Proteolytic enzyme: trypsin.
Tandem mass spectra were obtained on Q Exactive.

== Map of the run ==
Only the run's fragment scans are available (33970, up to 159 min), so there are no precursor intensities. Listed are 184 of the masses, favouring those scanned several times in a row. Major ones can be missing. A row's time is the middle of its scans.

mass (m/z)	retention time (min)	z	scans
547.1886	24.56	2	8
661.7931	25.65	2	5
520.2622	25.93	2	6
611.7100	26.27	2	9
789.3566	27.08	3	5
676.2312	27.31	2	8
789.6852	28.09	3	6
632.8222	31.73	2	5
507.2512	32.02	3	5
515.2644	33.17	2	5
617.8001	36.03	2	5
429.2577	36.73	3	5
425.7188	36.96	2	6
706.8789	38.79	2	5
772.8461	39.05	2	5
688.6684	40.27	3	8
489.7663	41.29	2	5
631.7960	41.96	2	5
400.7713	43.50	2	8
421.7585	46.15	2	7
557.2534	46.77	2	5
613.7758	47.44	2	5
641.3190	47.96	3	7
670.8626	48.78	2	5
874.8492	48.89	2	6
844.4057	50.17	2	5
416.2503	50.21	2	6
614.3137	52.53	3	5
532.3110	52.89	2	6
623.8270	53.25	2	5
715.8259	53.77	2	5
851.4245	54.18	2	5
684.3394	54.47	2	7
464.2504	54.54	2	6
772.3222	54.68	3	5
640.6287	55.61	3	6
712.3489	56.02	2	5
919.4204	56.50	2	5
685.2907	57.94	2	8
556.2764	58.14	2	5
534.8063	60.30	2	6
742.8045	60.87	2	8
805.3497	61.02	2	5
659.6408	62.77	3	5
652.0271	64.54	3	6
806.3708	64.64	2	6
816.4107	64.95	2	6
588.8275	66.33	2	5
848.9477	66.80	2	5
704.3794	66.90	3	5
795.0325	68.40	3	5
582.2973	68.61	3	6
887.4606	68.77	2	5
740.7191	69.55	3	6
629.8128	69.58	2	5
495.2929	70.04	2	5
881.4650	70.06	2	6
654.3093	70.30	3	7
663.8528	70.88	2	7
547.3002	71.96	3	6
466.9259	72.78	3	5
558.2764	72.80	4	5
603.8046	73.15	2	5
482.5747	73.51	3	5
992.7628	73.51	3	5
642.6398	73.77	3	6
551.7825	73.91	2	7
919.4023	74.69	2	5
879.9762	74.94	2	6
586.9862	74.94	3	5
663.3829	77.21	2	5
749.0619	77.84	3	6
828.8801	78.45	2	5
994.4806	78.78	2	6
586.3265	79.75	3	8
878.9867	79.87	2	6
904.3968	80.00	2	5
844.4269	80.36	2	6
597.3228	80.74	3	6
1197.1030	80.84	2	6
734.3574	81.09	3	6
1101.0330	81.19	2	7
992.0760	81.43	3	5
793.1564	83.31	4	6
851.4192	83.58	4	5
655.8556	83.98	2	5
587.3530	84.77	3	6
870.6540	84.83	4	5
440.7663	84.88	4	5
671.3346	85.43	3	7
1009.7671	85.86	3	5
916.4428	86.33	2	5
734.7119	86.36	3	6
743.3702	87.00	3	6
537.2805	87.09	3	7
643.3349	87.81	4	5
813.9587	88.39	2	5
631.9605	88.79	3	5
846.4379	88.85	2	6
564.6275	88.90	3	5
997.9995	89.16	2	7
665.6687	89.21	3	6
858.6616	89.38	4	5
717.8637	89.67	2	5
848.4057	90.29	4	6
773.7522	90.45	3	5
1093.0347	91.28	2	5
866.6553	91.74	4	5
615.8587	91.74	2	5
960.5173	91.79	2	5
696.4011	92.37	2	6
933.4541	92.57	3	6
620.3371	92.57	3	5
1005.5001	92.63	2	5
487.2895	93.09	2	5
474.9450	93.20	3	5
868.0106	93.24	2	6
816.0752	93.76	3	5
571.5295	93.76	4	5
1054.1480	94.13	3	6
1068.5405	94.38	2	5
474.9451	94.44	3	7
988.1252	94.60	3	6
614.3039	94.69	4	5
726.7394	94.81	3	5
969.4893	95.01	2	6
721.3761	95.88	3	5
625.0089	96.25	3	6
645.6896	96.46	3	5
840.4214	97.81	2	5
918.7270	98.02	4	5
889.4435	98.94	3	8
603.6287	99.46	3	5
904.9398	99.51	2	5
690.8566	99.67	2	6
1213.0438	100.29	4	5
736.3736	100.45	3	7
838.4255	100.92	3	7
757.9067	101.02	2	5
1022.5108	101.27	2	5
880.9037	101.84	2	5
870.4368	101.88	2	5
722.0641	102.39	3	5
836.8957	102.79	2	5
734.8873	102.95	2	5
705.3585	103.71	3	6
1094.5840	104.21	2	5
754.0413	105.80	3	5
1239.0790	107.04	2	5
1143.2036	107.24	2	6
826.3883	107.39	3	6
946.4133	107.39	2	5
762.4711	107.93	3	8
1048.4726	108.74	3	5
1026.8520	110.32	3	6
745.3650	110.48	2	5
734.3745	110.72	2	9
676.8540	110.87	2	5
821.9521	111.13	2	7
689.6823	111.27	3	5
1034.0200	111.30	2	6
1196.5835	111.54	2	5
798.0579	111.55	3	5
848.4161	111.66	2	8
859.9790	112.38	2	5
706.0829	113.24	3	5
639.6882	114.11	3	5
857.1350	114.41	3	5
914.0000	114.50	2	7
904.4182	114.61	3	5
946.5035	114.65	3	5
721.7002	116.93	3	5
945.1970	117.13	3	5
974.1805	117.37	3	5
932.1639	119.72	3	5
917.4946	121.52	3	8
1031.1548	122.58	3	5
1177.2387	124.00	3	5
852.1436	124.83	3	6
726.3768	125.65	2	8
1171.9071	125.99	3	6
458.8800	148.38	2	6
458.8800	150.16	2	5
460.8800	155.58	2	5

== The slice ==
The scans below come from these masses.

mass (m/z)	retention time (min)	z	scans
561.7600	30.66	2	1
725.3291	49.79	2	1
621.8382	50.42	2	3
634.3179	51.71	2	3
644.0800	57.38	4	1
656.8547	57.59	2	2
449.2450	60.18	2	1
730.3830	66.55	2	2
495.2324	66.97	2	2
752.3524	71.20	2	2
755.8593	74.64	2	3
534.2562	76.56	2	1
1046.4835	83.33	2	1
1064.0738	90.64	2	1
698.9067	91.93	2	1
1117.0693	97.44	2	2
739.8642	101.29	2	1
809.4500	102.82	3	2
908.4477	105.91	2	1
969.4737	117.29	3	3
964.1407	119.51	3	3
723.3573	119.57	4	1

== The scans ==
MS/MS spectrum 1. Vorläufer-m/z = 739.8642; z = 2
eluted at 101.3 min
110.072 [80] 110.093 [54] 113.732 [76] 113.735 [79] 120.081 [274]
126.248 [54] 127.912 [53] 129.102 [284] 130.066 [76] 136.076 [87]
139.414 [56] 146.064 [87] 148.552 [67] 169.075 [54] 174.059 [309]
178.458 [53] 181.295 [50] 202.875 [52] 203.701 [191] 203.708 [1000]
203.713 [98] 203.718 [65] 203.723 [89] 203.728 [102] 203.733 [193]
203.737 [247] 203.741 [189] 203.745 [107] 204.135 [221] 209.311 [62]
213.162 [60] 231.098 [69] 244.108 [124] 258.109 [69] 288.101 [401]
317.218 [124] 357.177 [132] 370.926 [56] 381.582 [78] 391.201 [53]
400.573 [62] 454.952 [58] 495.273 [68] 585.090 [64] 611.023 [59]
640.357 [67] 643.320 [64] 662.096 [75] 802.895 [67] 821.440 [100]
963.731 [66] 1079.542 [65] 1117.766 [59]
Labelled peaks: -
Peptide matches: not identified

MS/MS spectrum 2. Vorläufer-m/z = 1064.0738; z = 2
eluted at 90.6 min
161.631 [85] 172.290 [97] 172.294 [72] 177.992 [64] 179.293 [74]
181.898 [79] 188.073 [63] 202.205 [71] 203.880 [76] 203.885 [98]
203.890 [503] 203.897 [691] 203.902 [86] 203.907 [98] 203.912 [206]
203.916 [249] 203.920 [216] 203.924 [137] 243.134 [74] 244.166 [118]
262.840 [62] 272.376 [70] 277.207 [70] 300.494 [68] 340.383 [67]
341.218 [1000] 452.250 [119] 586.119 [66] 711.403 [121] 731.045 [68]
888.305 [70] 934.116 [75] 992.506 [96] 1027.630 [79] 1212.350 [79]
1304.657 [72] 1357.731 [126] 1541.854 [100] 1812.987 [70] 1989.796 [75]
Labelled peaks:
244.17 y2
341.22 y3
711.40 y6
1357.73 y11
1541.85 y13
452.25 y4-18
Peptide matches: {"ISQGAEALEQYLLLQEPPK": "probable"}

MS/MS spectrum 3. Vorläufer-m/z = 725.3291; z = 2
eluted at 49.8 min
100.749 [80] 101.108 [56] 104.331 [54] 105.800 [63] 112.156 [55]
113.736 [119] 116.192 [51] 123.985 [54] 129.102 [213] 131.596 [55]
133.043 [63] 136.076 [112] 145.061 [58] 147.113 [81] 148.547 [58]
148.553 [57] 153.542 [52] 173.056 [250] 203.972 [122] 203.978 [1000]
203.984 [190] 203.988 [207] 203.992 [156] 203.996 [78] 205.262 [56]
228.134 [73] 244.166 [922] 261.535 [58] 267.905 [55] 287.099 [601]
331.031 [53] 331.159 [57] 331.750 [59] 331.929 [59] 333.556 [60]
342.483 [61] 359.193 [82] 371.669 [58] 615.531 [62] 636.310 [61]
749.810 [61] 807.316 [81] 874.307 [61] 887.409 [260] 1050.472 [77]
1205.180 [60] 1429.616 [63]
Labelled peaks:
147.11 y1
244.17 y2
359.19 y3
887.41 y8
1050.47 y9
173.06 b2
287.10 b3
129.10 y1-18
145.06 a2
101.11 imm(K)
136.08 imm(Y)
Peptide matches: {"DGNLYNEDGIDPK": "secure"}

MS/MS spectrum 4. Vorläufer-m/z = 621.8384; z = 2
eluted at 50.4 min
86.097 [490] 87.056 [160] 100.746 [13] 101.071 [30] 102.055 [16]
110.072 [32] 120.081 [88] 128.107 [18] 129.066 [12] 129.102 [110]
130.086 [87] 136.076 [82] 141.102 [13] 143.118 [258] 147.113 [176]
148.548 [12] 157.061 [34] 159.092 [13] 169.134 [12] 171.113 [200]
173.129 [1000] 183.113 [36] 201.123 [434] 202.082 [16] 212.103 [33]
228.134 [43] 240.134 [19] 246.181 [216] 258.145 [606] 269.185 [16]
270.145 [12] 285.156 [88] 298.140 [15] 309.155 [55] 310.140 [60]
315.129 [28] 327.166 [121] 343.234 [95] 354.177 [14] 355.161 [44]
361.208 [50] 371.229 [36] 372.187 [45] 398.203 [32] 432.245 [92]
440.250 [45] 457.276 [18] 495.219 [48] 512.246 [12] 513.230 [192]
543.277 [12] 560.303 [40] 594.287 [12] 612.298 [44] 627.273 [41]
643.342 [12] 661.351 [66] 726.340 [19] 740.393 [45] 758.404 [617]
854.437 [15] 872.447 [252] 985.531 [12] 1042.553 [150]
Labelled peaks:
147.11 y1
246.18 y2
361.21 y3
432.25 y4
560.30 y5
661.35 y6
758.40 y7
872.45 y8
985.53 y9
1042.55 y10
201.12 b2
258.15 b3
371.23 b4
129.10 y1-18
130.09 y1-17
543.28 y5-17
643.34 y6-18
740.39 y7-18
854.44 y8-18
183.11 b2-18
240.13 b3-18
173.13 a2
343.23 a4
143.12 int. LG-28
171.11 int. LG
212.10 int. NP
228.13 int. LN
285.16 int. GLN
309.16 int. PTQ-18
315.13 int. QAD
327.17 int. PTQ
398.20 int. PTQA
513.23 int. PTQAD
612.30 int. PTQADV
86.10 imm(L/I)
87.06 imm(N)
101.07 imm(Q)
Peptide matches: {"SLGLNPTQADVK": "secure"}

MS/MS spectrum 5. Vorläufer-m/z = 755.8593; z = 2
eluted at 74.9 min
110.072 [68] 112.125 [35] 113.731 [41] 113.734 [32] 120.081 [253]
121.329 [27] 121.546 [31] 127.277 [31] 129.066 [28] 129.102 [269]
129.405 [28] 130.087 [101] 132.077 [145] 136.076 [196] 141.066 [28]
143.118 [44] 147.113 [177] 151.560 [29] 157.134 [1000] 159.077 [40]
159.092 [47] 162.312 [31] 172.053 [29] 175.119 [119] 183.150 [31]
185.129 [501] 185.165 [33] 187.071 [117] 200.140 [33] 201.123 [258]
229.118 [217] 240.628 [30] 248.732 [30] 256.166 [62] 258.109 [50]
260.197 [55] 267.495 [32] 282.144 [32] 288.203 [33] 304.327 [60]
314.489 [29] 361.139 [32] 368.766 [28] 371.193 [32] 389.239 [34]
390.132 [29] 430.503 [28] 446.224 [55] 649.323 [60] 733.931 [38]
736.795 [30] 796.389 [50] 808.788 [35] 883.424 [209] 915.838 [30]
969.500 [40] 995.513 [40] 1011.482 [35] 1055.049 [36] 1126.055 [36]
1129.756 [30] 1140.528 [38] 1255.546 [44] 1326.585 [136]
Labelled peaks:
147.11 y1
260.20 y2
389.24 y3
649.32 y5
796.39 y6
883.42 y7
1011.48 y8
1140.53 y9
1255.55 y10
1326.59 y11
185.13 b2
256.17 b3
371.19 b4
129.10 y1-18
130.09 y1-17
157.13 a2
159.08 int. AD-28
187.07 int. AD
258.11 int. EQ
390.13 int. MEE
120.08 imm(F)
Peptide matches: {"AIADEQSFMEELK": "secure"}

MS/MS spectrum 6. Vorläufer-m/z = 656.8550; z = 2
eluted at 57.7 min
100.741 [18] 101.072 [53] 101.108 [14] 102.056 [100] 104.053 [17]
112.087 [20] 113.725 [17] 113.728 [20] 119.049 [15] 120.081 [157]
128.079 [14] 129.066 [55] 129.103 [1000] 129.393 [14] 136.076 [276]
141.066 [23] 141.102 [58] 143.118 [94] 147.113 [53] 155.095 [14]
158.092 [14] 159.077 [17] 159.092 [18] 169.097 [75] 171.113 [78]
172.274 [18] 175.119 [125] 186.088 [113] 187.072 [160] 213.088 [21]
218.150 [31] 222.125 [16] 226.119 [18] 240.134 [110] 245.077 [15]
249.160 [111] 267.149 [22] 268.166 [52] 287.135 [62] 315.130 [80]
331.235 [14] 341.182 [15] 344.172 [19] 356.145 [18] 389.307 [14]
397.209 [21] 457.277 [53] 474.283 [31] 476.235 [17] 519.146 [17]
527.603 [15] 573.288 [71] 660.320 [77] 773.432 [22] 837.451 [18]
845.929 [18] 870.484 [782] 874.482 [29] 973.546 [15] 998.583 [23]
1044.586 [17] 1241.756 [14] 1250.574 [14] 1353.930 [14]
Labelled peaks:
175.12 y1
474.28 y3
773.43 y6
870.48 y7
998.58 y8
129.07 b2
186.09 b3
315.13 b4
344.17 y2-17
101.07 a2
158.09 a3
287.14 a4
268.17 int. PGL
397.21 int. PGLE
101.11 imm(K)
102.06 imm(E)
112.09 imm(R-17)
159.09 imm(W)
Peptide matches: {"GAGEKPGLEIWR": "secure"}

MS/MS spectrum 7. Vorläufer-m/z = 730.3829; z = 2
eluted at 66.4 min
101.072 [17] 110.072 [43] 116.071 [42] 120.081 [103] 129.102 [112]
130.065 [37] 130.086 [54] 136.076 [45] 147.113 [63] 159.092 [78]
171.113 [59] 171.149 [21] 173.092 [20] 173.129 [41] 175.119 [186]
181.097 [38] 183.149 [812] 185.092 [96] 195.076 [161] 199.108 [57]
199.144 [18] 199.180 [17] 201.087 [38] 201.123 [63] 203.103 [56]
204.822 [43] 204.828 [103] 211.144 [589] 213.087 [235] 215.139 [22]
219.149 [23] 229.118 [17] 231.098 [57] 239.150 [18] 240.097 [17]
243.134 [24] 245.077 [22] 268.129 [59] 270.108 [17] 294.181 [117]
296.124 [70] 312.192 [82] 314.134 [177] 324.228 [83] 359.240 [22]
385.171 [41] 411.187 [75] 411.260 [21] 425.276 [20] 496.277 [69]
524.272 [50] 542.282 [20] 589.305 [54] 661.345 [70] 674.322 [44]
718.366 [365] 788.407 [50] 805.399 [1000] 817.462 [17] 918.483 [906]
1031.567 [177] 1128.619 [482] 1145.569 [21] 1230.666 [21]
Labelled peaks:
175.12 y1
359.24 y3
661.35 y6
718.37 y7
805.40 y8
918.48 y9
1031.57 y10
1128.62 y11
231.10 b2
542.28 b5
213.09 b2-18
314.13 b3-18
411.19 b4-18
524.27 b5-18
203.10 a2
171.11 int. TP-28
173.13 int. IS-28
181.10 int. TP-18
183.15 int. PI-28
199.11 int. TP
201.12 int. IS
211.14 int. PI
294.18 int. TPI-18
312.19 int. TPI
324.23 int. PII
411.26 int. PIIS
425.28 int. TPII
Peptide matches: {"Q(deam)TTPIISGGMNALR": "secure"}

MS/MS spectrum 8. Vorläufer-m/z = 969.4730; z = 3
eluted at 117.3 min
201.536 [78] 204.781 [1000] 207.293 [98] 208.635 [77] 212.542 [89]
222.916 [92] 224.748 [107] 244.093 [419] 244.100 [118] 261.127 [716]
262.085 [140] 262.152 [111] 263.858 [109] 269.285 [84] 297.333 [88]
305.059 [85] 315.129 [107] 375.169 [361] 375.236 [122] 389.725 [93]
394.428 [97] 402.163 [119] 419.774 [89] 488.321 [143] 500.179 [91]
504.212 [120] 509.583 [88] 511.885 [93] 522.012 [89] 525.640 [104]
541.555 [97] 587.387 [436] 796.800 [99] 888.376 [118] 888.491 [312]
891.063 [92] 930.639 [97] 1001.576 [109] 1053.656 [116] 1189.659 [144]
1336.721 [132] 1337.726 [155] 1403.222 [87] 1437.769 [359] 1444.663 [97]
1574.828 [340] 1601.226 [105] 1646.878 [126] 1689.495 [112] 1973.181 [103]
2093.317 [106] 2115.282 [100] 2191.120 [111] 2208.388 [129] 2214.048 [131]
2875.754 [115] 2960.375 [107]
Labelled peaks:
262.15 y2
375.24 y3
488.32 y4
587.39 y5
888.49 y7
1001.58 y8
1189.66 y10
1336.72 y11
1437.77 y12
1574.83 y13
261.13 b2
375.17 b3
504.21 b4
315.13 int. NEA
402.16 int. SDQA
1337.73 y11 M+1
Peptide matches: {"LM(ox)NEAGESDQAVAHTFTSIWDVLLSR": "secure"}

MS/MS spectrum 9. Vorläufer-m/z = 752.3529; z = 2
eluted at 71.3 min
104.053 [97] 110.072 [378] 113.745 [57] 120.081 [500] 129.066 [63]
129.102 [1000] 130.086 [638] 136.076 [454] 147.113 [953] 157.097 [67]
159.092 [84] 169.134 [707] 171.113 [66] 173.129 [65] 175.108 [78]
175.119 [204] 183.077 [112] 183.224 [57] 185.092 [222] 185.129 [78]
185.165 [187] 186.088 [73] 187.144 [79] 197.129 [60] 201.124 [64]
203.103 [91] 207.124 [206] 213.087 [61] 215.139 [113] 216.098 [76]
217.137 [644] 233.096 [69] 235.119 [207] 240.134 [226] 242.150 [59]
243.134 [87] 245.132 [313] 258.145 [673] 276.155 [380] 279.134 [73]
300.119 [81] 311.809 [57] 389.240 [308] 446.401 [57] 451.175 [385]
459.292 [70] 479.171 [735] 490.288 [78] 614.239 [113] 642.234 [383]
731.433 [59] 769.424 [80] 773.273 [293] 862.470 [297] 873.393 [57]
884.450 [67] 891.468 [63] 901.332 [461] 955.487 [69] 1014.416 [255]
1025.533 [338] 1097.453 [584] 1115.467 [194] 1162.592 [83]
Labelled peaks:
147.11 y1
276.16 y2
389.24 y3
490.29 y4
731.43 y6
862.47 y7
1025.53 y8
1162.59 y9
479.17 b4
642.23 b5
773.27 b6
901.33 b7
451.18 b7(2+)
1014.42 b8
1115.47 b9
129.10 y1-18
130.09 y1-17
258.15 y2-18
1097.45 b9-18
614.24 a5
187.14 int. LT-28
197.13 int. LT-18
207.12 int. PH-28
215.14 int. LT
235.12 int. PH
242.15 int. QL
243.13 int. LE
104.05 imm(M)
110.07 imm(H)
136.08 imm(Y)
Peptide matches: {"C(pyrocam)TPHYMQLTLEK": "favoured"}

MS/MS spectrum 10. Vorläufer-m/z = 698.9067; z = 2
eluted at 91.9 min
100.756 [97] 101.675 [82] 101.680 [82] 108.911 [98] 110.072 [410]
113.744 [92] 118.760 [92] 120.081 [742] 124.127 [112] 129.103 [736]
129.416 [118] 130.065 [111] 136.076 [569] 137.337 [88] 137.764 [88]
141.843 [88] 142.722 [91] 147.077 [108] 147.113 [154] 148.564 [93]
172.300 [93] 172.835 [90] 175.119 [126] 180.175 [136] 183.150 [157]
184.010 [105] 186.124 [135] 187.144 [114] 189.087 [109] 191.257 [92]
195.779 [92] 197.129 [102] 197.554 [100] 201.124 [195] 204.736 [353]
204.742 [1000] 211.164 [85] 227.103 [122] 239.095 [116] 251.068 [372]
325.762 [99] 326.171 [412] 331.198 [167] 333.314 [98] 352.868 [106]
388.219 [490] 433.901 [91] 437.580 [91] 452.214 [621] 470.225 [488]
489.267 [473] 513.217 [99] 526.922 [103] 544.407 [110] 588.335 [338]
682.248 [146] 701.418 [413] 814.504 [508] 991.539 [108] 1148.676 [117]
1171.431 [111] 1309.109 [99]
Labelled peaks:
147.11 y1
331.20 y3
388.22 y4
489.27 y5
588.34 y6
701.42 y7
814.50 y8
326.17 b3
470.23 b5
129.10 y1-18
452.21 b5-18
197.13 a2
Peptide matches: {"(pyro)-QLTSGLLLVTGPSK": "secure"}

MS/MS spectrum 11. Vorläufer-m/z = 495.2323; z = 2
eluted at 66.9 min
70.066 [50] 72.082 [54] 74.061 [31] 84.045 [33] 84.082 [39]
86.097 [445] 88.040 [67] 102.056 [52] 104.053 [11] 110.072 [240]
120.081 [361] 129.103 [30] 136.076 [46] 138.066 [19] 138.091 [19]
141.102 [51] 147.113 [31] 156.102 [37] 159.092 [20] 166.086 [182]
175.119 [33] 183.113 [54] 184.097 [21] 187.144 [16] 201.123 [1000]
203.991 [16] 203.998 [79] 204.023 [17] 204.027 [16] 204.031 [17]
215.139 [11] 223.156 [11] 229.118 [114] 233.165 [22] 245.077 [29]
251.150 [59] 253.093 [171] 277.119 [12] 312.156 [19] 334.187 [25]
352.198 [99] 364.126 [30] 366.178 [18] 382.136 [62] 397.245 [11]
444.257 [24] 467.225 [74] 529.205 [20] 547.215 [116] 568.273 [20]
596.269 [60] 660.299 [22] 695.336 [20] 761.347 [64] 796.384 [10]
Labelled peaks:
166.09 y1
547.22 y4
660.30 y5
761.35 y6
229.12 b2
695.34 b6
277.12 y2-18
529.21 y4-18
312.16 b3-18
88.04 a1
201.12 a2
187.14 int. LT-28
215.14 int. LT
223.16 int. LH-28
245.08 int. DE
251.15 int. LH
253.09 int. HD
334.19 int. TLH-18
352.20 int. TLH
364.13 int. HDE-18
366.18 int. LHD
382.14 int. HDE
467.23 int. TLHD
74.06 imm(T)
84.05 imm(E-18)
86.10 imm(L/I)
102.06 imm(E)
110.07 imm(H)
120.08 imm(F)
Peptide matches: {"DLTLHDEF": "secure"}

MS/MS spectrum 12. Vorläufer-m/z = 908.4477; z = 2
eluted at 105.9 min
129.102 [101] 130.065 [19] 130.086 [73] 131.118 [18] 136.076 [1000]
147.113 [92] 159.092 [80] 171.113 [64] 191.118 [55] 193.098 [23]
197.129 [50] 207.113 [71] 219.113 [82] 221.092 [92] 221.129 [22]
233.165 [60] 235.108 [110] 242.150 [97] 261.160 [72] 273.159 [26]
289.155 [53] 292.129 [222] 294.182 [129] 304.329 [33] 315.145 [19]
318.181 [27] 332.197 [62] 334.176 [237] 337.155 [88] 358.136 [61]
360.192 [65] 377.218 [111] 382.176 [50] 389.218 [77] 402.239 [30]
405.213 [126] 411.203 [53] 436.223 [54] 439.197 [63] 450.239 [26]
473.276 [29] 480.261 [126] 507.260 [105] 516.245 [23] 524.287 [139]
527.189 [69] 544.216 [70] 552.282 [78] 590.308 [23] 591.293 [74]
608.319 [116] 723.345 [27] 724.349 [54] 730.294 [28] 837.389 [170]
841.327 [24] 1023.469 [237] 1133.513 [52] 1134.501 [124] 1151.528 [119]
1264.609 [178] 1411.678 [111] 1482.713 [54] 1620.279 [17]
Labelled peaks:
147.11 y1
294.18 y2
480.26 y3
608.32 y4
723.35 y5
837.39 y6
1023.47 y7
1151.53 y8
1264.61 y9
1411.68 y10
1482.71 y11
171.11 b2
334.18 b3
405.21 b4
552.28 b5
129.10 y1-18
130.09 y1-17
590.31 y4-18
591.29 y4-17
1133.51 y8-18
1134.50 y8-17
377.22 a4
524.29 a5
191.12 int. AF-28
193.10 int. GY-28
207.11 int. YA-28
219.11 int. AF
221.09 int. GY
233.17 int. FL-28
235.11 int. YA
242.15 int. LQ
261.16 int. FL
292.13 int. GYA
315.15 int. QW
332.20 int. AFL
358.14 int. NDQ
382.18 int. YAF
389.22 int. FLQ
439.20 int. GYAF
544.22 int. QWND
136.08 imm(Y)
159.09 imm(W)
Peptide matches: {"LGYAFLQWNDQWFK": "secure"}

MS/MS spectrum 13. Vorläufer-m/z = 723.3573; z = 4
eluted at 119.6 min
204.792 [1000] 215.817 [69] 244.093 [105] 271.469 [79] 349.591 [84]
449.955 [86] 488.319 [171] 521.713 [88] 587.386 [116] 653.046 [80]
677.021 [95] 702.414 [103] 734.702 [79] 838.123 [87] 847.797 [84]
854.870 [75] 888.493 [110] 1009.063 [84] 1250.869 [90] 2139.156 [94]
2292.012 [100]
Against scan 8, this peptide measures about 16.00 Da lighter. Shared peaks include scan 8's y4, y5 and y7.
Labelled peaks:
488.32 y4
587.39 y5
702.41 y6
888.49 y7
Peptide matches: {"LMNEAGESDQAVAHTFTSIWDVLLSR": "uncertain"}

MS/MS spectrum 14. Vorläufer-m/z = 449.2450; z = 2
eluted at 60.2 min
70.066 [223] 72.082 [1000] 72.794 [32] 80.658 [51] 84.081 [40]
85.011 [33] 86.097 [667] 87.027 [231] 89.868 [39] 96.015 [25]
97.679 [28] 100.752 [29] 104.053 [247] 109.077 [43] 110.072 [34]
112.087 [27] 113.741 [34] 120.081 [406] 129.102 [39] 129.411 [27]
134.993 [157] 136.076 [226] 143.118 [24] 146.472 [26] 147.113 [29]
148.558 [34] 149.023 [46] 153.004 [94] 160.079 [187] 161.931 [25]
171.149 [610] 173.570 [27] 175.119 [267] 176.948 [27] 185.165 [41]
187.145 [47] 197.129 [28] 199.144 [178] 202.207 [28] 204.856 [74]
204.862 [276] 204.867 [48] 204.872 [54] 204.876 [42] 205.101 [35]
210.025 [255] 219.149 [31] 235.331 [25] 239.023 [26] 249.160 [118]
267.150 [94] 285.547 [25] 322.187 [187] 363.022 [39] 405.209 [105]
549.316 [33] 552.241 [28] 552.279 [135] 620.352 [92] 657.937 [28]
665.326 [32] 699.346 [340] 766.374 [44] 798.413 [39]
Labelled peaks:
175.12 y1
405.21 y3
552.28 y4
699.35 y5
798.41 y6
199.14 b2
171.15 a2
72.08 imm(V)
112.09 imm(R-17)
120.08 imm(F)
Peptide matches: {"VVFFTER": "secure"}

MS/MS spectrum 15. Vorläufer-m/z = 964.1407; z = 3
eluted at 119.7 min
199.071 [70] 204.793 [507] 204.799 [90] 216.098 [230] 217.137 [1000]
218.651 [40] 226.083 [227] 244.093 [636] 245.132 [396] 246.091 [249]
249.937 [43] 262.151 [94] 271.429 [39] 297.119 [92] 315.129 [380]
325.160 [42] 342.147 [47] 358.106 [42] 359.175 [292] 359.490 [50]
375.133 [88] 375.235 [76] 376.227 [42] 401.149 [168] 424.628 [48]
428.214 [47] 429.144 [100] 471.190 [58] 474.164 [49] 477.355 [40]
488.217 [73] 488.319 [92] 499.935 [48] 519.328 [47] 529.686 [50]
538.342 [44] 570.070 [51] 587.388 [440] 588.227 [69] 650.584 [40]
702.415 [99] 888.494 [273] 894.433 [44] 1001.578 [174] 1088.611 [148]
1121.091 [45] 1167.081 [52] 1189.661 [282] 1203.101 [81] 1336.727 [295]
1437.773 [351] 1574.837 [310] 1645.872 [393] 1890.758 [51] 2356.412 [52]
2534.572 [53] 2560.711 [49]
Compared with scan 8, this peptide measures about 16.00 Da lighter. Recurring here: scan 8's y4, y5, y7, y8, y10, y11, y12 and y13. Moved by the same mass: that scan's b2 to 245.13, b3 to 359.18, b4 to 488.22.
Labelled peaks:
262.15 y2
375.24 y3
488.32 y4
587.39 y5
702.42 y6
888.49 y7
1001.58 y8
1088.61 y9
1189.66 y10
1336.73 y11
1437.77 y12
1574.84 y13
1645.87 y14
245.13 b2
359.18 b3
488.22 b4
342.15 b3-17
471.19 b4-17
217.14 a2
216.10 int. NE-28
226.08 int. NE-18
244.09 int. NE
246.09 int. MN
297.12 int. NEA-18
315.13 int. NEA
375.13 int. MNE
Peptide matches: {"LMNEAGESDQAVAHTFTSIWDVLLSR": "secure"}

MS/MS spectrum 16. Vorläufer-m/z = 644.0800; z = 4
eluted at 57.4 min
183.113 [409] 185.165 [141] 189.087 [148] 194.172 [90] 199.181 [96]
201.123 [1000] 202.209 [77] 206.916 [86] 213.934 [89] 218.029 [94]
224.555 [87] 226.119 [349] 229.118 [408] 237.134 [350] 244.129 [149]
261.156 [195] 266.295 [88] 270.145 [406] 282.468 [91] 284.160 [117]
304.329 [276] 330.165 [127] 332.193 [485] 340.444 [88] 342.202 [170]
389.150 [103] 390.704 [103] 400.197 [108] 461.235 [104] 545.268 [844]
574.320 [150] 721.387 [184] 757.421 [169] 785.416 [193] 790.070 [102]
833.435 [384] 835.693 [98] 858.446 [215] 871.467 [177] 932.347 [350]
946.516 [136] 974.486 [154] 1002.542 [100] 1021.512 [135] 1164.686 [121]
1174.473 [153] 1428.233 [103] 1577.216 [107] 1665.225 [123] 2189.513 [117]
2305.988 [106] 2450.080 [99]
Labelled peaks:
261.16 y2
332.19 y3
461.24 y4
574.32 y5
721.39 y6
858.45 y7
1021.51 y8
201.12 b2
244.13 y2-17
183.11 b2-18
270.15 b3-18
389.15 int. LC(cam)D
Peptide matches: {"VTSLC(cam)DRPIQVGSHYHFIEANK isolated at M+2": "probable"}

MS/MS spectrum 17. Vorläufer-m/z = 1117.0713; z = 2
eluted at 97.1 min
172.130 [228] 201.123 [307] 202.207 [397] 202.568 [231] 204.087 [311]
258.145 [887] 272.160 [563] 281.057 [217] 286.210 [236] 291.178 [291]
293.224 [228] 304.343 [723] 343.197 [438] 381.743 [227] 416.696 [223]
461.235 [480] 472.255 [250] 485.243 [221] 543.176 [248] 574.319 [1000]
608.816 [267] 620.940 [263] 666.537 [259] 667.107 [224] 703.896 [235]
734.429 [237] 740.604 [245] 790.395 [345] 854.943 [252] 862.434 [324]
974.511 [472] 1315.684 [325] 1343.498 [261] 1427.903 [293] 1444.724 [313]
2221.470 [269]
Labelled peaks:
461.24 y4
574.32 y5
790.40 y7
974.51 y9
1315.68 y13
1444.72 y14
258.15 b3
272.16 int. SLA
Peptide matches: {"AVSLAFAEEGANVLATDINAEK": "probable"}

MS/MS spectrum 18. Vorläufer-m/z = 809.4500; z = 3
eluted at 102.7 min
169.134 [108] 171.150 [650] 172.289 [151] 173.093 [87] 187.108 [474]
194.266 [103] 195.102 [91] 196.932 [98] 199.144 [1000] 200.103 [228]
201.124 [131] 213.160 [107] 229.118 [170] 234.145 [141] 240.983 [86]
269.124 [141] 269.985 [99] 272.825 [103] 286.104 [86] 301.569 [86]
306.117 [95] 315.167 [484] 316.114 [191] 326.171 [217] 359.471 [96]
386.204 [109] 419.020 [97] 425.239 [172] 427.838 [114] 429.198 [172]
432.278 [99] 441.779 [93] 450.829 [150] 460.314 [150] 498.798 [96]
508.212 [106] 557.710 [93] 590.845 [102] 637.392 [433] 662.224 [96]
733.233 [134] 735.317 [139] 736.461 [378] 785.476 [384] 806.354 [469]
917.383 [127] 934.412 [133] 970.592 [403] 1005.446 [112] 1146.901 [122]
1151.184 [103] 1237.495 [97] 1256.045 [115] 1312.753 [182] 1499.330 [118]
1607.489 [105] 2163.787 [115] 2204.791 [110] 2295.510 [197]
Labelled peaks: -
Peptide matches: no confident match

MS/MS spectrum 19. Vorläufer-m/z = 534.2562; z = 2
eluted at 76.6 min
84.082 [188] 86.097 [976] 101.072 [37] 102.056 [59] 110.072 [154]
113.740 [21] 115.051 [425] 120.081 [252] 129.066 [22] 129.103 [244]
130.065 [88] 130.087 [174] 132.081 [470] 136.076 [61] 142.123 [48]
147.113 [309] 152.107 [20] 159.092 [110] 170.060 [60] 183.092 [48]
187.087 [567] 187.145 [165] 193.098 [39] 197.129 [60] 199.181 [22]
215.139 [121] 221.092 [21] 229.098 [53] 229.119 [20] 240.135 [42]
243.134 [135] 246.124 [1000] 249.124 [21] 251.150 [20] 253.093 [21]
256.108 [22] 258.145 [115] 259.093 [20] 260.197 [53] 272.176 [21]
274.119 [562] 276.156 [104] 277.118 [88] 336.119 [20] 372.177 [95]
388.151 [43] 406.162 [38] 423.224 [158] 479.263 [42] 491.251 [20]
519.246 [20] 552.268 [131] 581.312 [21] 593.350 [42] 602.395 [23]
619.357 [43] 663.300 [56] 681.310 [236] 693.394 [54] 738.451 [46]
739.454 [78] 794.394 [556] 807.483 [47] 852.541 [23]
Labelled peaks:
147.11 y1
276.16 y2
423.22 y3
552.27 y4
681.31 y5
794.39 y6
274.12 b2
129.10 y1-18
130.09 y1-17
258.15 y2-18
663.30 y5-18
256.11 b2-18
246.12 a2
215.14 int. LE-28
243.13 int. LE
249.12 int. EF-28
259.09 int. EE
277.12 int. EF
372.18 int. LEE
388.15 int. EEF-18
406.16 int. EEF
519.25 int. LEEF
84.08 imm(K-17)
86.10 imm(L/I)
102.06 imm(E)
120.08 imm(F)
159.09 imm(W)
Peptide matches: {"SWLEEFEK": "secure"}

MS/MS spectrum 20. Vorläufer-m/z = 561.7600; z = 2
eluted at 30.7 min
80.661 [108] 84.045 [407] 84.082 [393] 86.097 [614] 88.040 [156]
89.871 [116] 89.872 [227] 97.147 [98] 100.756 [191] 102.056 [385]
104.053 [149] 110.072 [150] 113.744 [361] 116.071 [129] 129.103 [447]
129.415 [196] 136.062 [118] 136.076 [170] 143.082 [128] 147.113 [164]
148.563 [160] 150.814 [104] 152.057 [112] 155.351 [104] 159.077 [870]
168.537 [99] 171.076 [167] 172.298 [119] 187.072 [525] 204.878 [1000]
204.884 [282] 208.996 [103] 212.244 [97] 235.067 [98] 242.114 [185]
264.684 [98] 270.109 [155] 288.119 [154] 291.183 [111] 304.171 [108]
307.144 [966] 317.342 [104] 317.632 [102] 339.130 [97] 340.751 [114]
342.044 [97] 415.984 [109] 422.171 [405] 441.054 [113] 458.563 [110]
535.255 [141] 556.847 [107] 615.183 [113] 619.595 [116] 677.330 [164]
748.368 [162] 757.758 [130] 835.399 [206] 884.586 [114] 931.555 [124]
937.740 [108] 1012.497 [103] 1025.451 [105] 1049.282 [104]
Labelled peaks:
147.11 y1
307.14 y2
422.17 y3
535.26 y4
677.33 y6
748.37 y7
835.40 y8
187.07 b2
288.12 b3
129.10 y1-18
270.11 b3-18
88.04 a1
159.08 a2
84.08 imm(K-17)
86.10 imm(L/I)
Peptide matches: {"DATSAAAIDC(cam)K": "secure"}

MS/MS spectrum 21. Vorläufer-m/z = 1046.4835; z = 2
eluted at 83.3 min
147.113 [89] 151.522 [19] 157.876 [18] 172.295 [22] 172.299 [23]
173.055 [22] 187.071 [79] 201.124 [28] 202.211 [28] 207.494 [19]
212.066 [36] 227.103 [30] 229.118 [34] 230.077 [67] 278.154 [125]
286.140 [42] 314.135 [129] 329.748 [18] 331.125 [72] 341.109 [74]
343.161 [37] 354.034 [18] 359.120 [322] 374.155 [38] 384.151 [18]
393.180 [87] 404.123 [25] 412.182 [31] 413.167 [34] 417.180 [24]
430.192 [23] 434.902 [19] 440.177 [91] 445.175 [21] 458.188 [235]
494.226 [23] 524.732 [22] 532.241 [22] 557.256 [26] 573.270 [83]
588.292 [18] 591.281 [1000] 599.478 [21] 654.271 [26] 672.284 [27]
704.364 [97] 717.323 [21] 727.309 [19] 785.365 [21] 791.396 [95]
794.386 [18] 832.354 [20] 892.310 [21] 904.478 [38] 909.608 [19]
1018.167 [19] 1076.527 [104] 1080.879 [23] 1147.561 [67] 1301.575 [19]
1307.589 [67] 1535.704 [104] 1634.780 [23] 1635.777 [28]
Labelled peaks:
147.11 y1
278.15 y2
393.18 y3
494.23 y4
591.28 y5
704.36 y6
791.40 y7
904.48 y8
1076.53 y10
1147.56 y11
1307.59 y12
1535.70 y14
1634.78 y15
173.06 b2
230.08 b3
359.12 b4
458.19 b5
557.26 b6
672.28 b7
785.37 b8
1301.58 b13
573.27 y5-18
212.07 b3-18
341.11 b4-18
440.18 b5-18
654.27 b7-18
331.13 a4
430.19 a5
187.07 int. GE
201.12 int. LS
229.12 int. EV
286.14 int. GEV
314.14 int. PTD
343.16 int. GGEV
404.12 int. C(cam)AGD
445.18 int. PTDM
1635.78 y15 M+1
Peptide matches: {"DGGEVVDLC(cam)AGDLSIPTDMK": "secure"}

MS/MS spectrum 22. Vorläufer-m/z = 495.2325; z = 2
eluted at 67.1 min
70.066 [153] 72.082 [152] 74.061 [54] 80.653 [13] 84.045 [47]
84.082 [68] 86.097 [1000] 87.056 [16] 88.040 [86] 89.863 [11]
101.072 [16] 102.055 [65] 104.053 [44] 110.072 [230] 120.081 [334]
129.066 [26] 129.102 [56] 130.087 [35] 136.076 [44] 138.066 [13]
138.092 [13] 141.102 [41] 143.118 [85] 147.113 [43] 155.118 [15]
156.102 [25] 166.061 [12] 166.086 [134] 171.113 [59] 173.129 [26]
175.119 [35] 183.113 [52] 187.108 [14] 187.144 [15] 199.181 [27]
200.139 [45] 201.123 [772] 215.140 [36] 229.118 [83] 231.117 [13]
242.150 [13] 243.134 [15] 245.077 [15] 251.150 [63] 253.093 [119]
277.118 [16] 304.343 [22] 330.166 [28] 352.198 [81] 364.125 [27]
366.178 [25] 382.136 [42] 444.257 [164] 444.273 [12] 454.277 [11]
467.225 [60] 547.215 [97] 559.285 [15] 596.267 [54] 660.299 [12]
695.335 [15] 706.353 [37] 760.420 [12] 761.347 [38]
The same precursor as scan 11 and at about the same time. The peaks in common include that scan's b2, b6, y1, y4, y5 and y6.
Labelled peaks:
166.09 y1
547.22 y4
660.30 y5
761.35 y6
229.12 b2
330.17 b3
695.34 b6
277.12 y2-18
88.04 a1
201.12 a2
187.14 int. LT-28
215.14 int. LT
245.08 int. DE
251.15 int. LH
253.09 int. HD
352.20 int. TLH
364.13 int. HDE-18
366.18 int. LHD
382.14 int. HDE
467.23 int. TLHD
74.06 imm(T)
84.05 imm(E-18)
86.10 imm(L/I)
102.06 imm(E)
110.07 imm(H)
120.08 imm(F)
Peptide matches: {"DLTLHDEF": "secure"}

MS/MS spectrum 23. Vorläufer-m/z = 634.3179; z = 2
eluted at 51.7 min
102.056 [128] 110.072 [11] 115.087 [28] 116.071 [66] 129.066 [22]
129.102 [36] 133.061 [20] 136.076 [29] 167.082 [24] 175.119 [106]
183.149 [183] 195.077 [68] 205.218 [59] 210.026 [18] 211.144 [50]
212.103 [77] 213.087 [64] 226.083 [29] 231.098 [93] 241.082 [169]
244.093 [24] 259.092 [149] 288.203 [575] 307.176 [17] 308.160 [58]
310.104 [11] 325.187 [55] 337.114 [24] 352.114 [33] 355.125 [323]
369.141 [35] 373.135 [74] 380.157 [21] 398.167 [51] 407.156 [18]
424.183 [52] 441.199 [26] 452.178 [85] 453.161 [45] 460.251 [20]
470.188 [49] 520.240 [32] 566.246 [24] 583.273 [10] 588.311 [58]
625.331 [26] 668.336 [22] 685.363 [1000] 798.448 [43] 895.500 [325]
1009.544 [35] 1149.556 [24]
Labelled peaks:
175.12 y1
288.20 y2
460.25 y4
588.31 y6
685.36 y7
798.45 y8
895.50 y9
1009.54 y10
259.09 b2
373.14 b3
470.19 b4
583.27 b5
668.34 y7-17
241.08 b2-18
355.13 b3-18
452.18 b4-18
453.16 b4-17
566.25 b5-17
102.06 a1
231.10 a2
129.07 int. GA
183.15 int. PL-28
211.14 int. PL
212.10 int. NP
226.08 int. EN-18
244.09 int. EN
325.19 int. NPL
398.17 int. PGAGD
Peptide matches: {"EENPLPGAGDIR": "secure"}

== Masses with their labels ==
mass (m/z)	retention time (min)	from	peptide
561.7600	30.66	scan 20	DATSAAAIDC(cam)K
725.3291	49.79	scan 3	DGNLYNEDGIDPK
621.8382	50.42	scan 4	SLGLNPTQADVK
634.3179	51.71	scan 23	EENPLPGAGDIR
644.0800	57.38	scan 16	VTSLC(cam)DRPIQVGSHYHFIEANK isolated at M+2
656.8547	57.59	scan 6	GAGEKPGLEIWR
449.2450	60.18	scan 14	VVFFTER
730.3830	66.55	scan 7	Q(deam)TTPIISGGMNALR
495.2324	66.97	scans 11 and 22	DLTLHDEF
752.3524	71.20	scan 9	C(pyrocam)TPHYMQLTLEK (uncertain)
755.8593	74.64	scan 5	AIADEQSFMEELK
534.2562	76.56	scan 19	SWLEEFEK
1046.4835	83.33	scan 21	DGGEVVDLC(cam)AGDLSIPTDMK
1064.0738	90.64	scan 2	ISQGAEALEQYLLLQEPPK
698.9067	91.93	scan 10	(pyro)-QLTSGLLLVTGPSK
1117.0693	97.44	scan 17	AVSLAFAEEGANVLATDINAEK
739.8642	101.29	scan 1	unknown
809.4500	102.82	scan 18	unknown
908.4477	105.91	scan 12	LGYAFLQWNDQWFK
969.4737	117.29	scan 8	LM(ox)NEAGESDQAVAHTFTSIWDVLLSR
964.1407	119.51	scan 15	LMNEAGESDQAVAHTFTSIWDVLLSR
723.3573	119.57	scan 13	LMNEAGESDQAVAHTFTSIWDVLLSR (uncertain)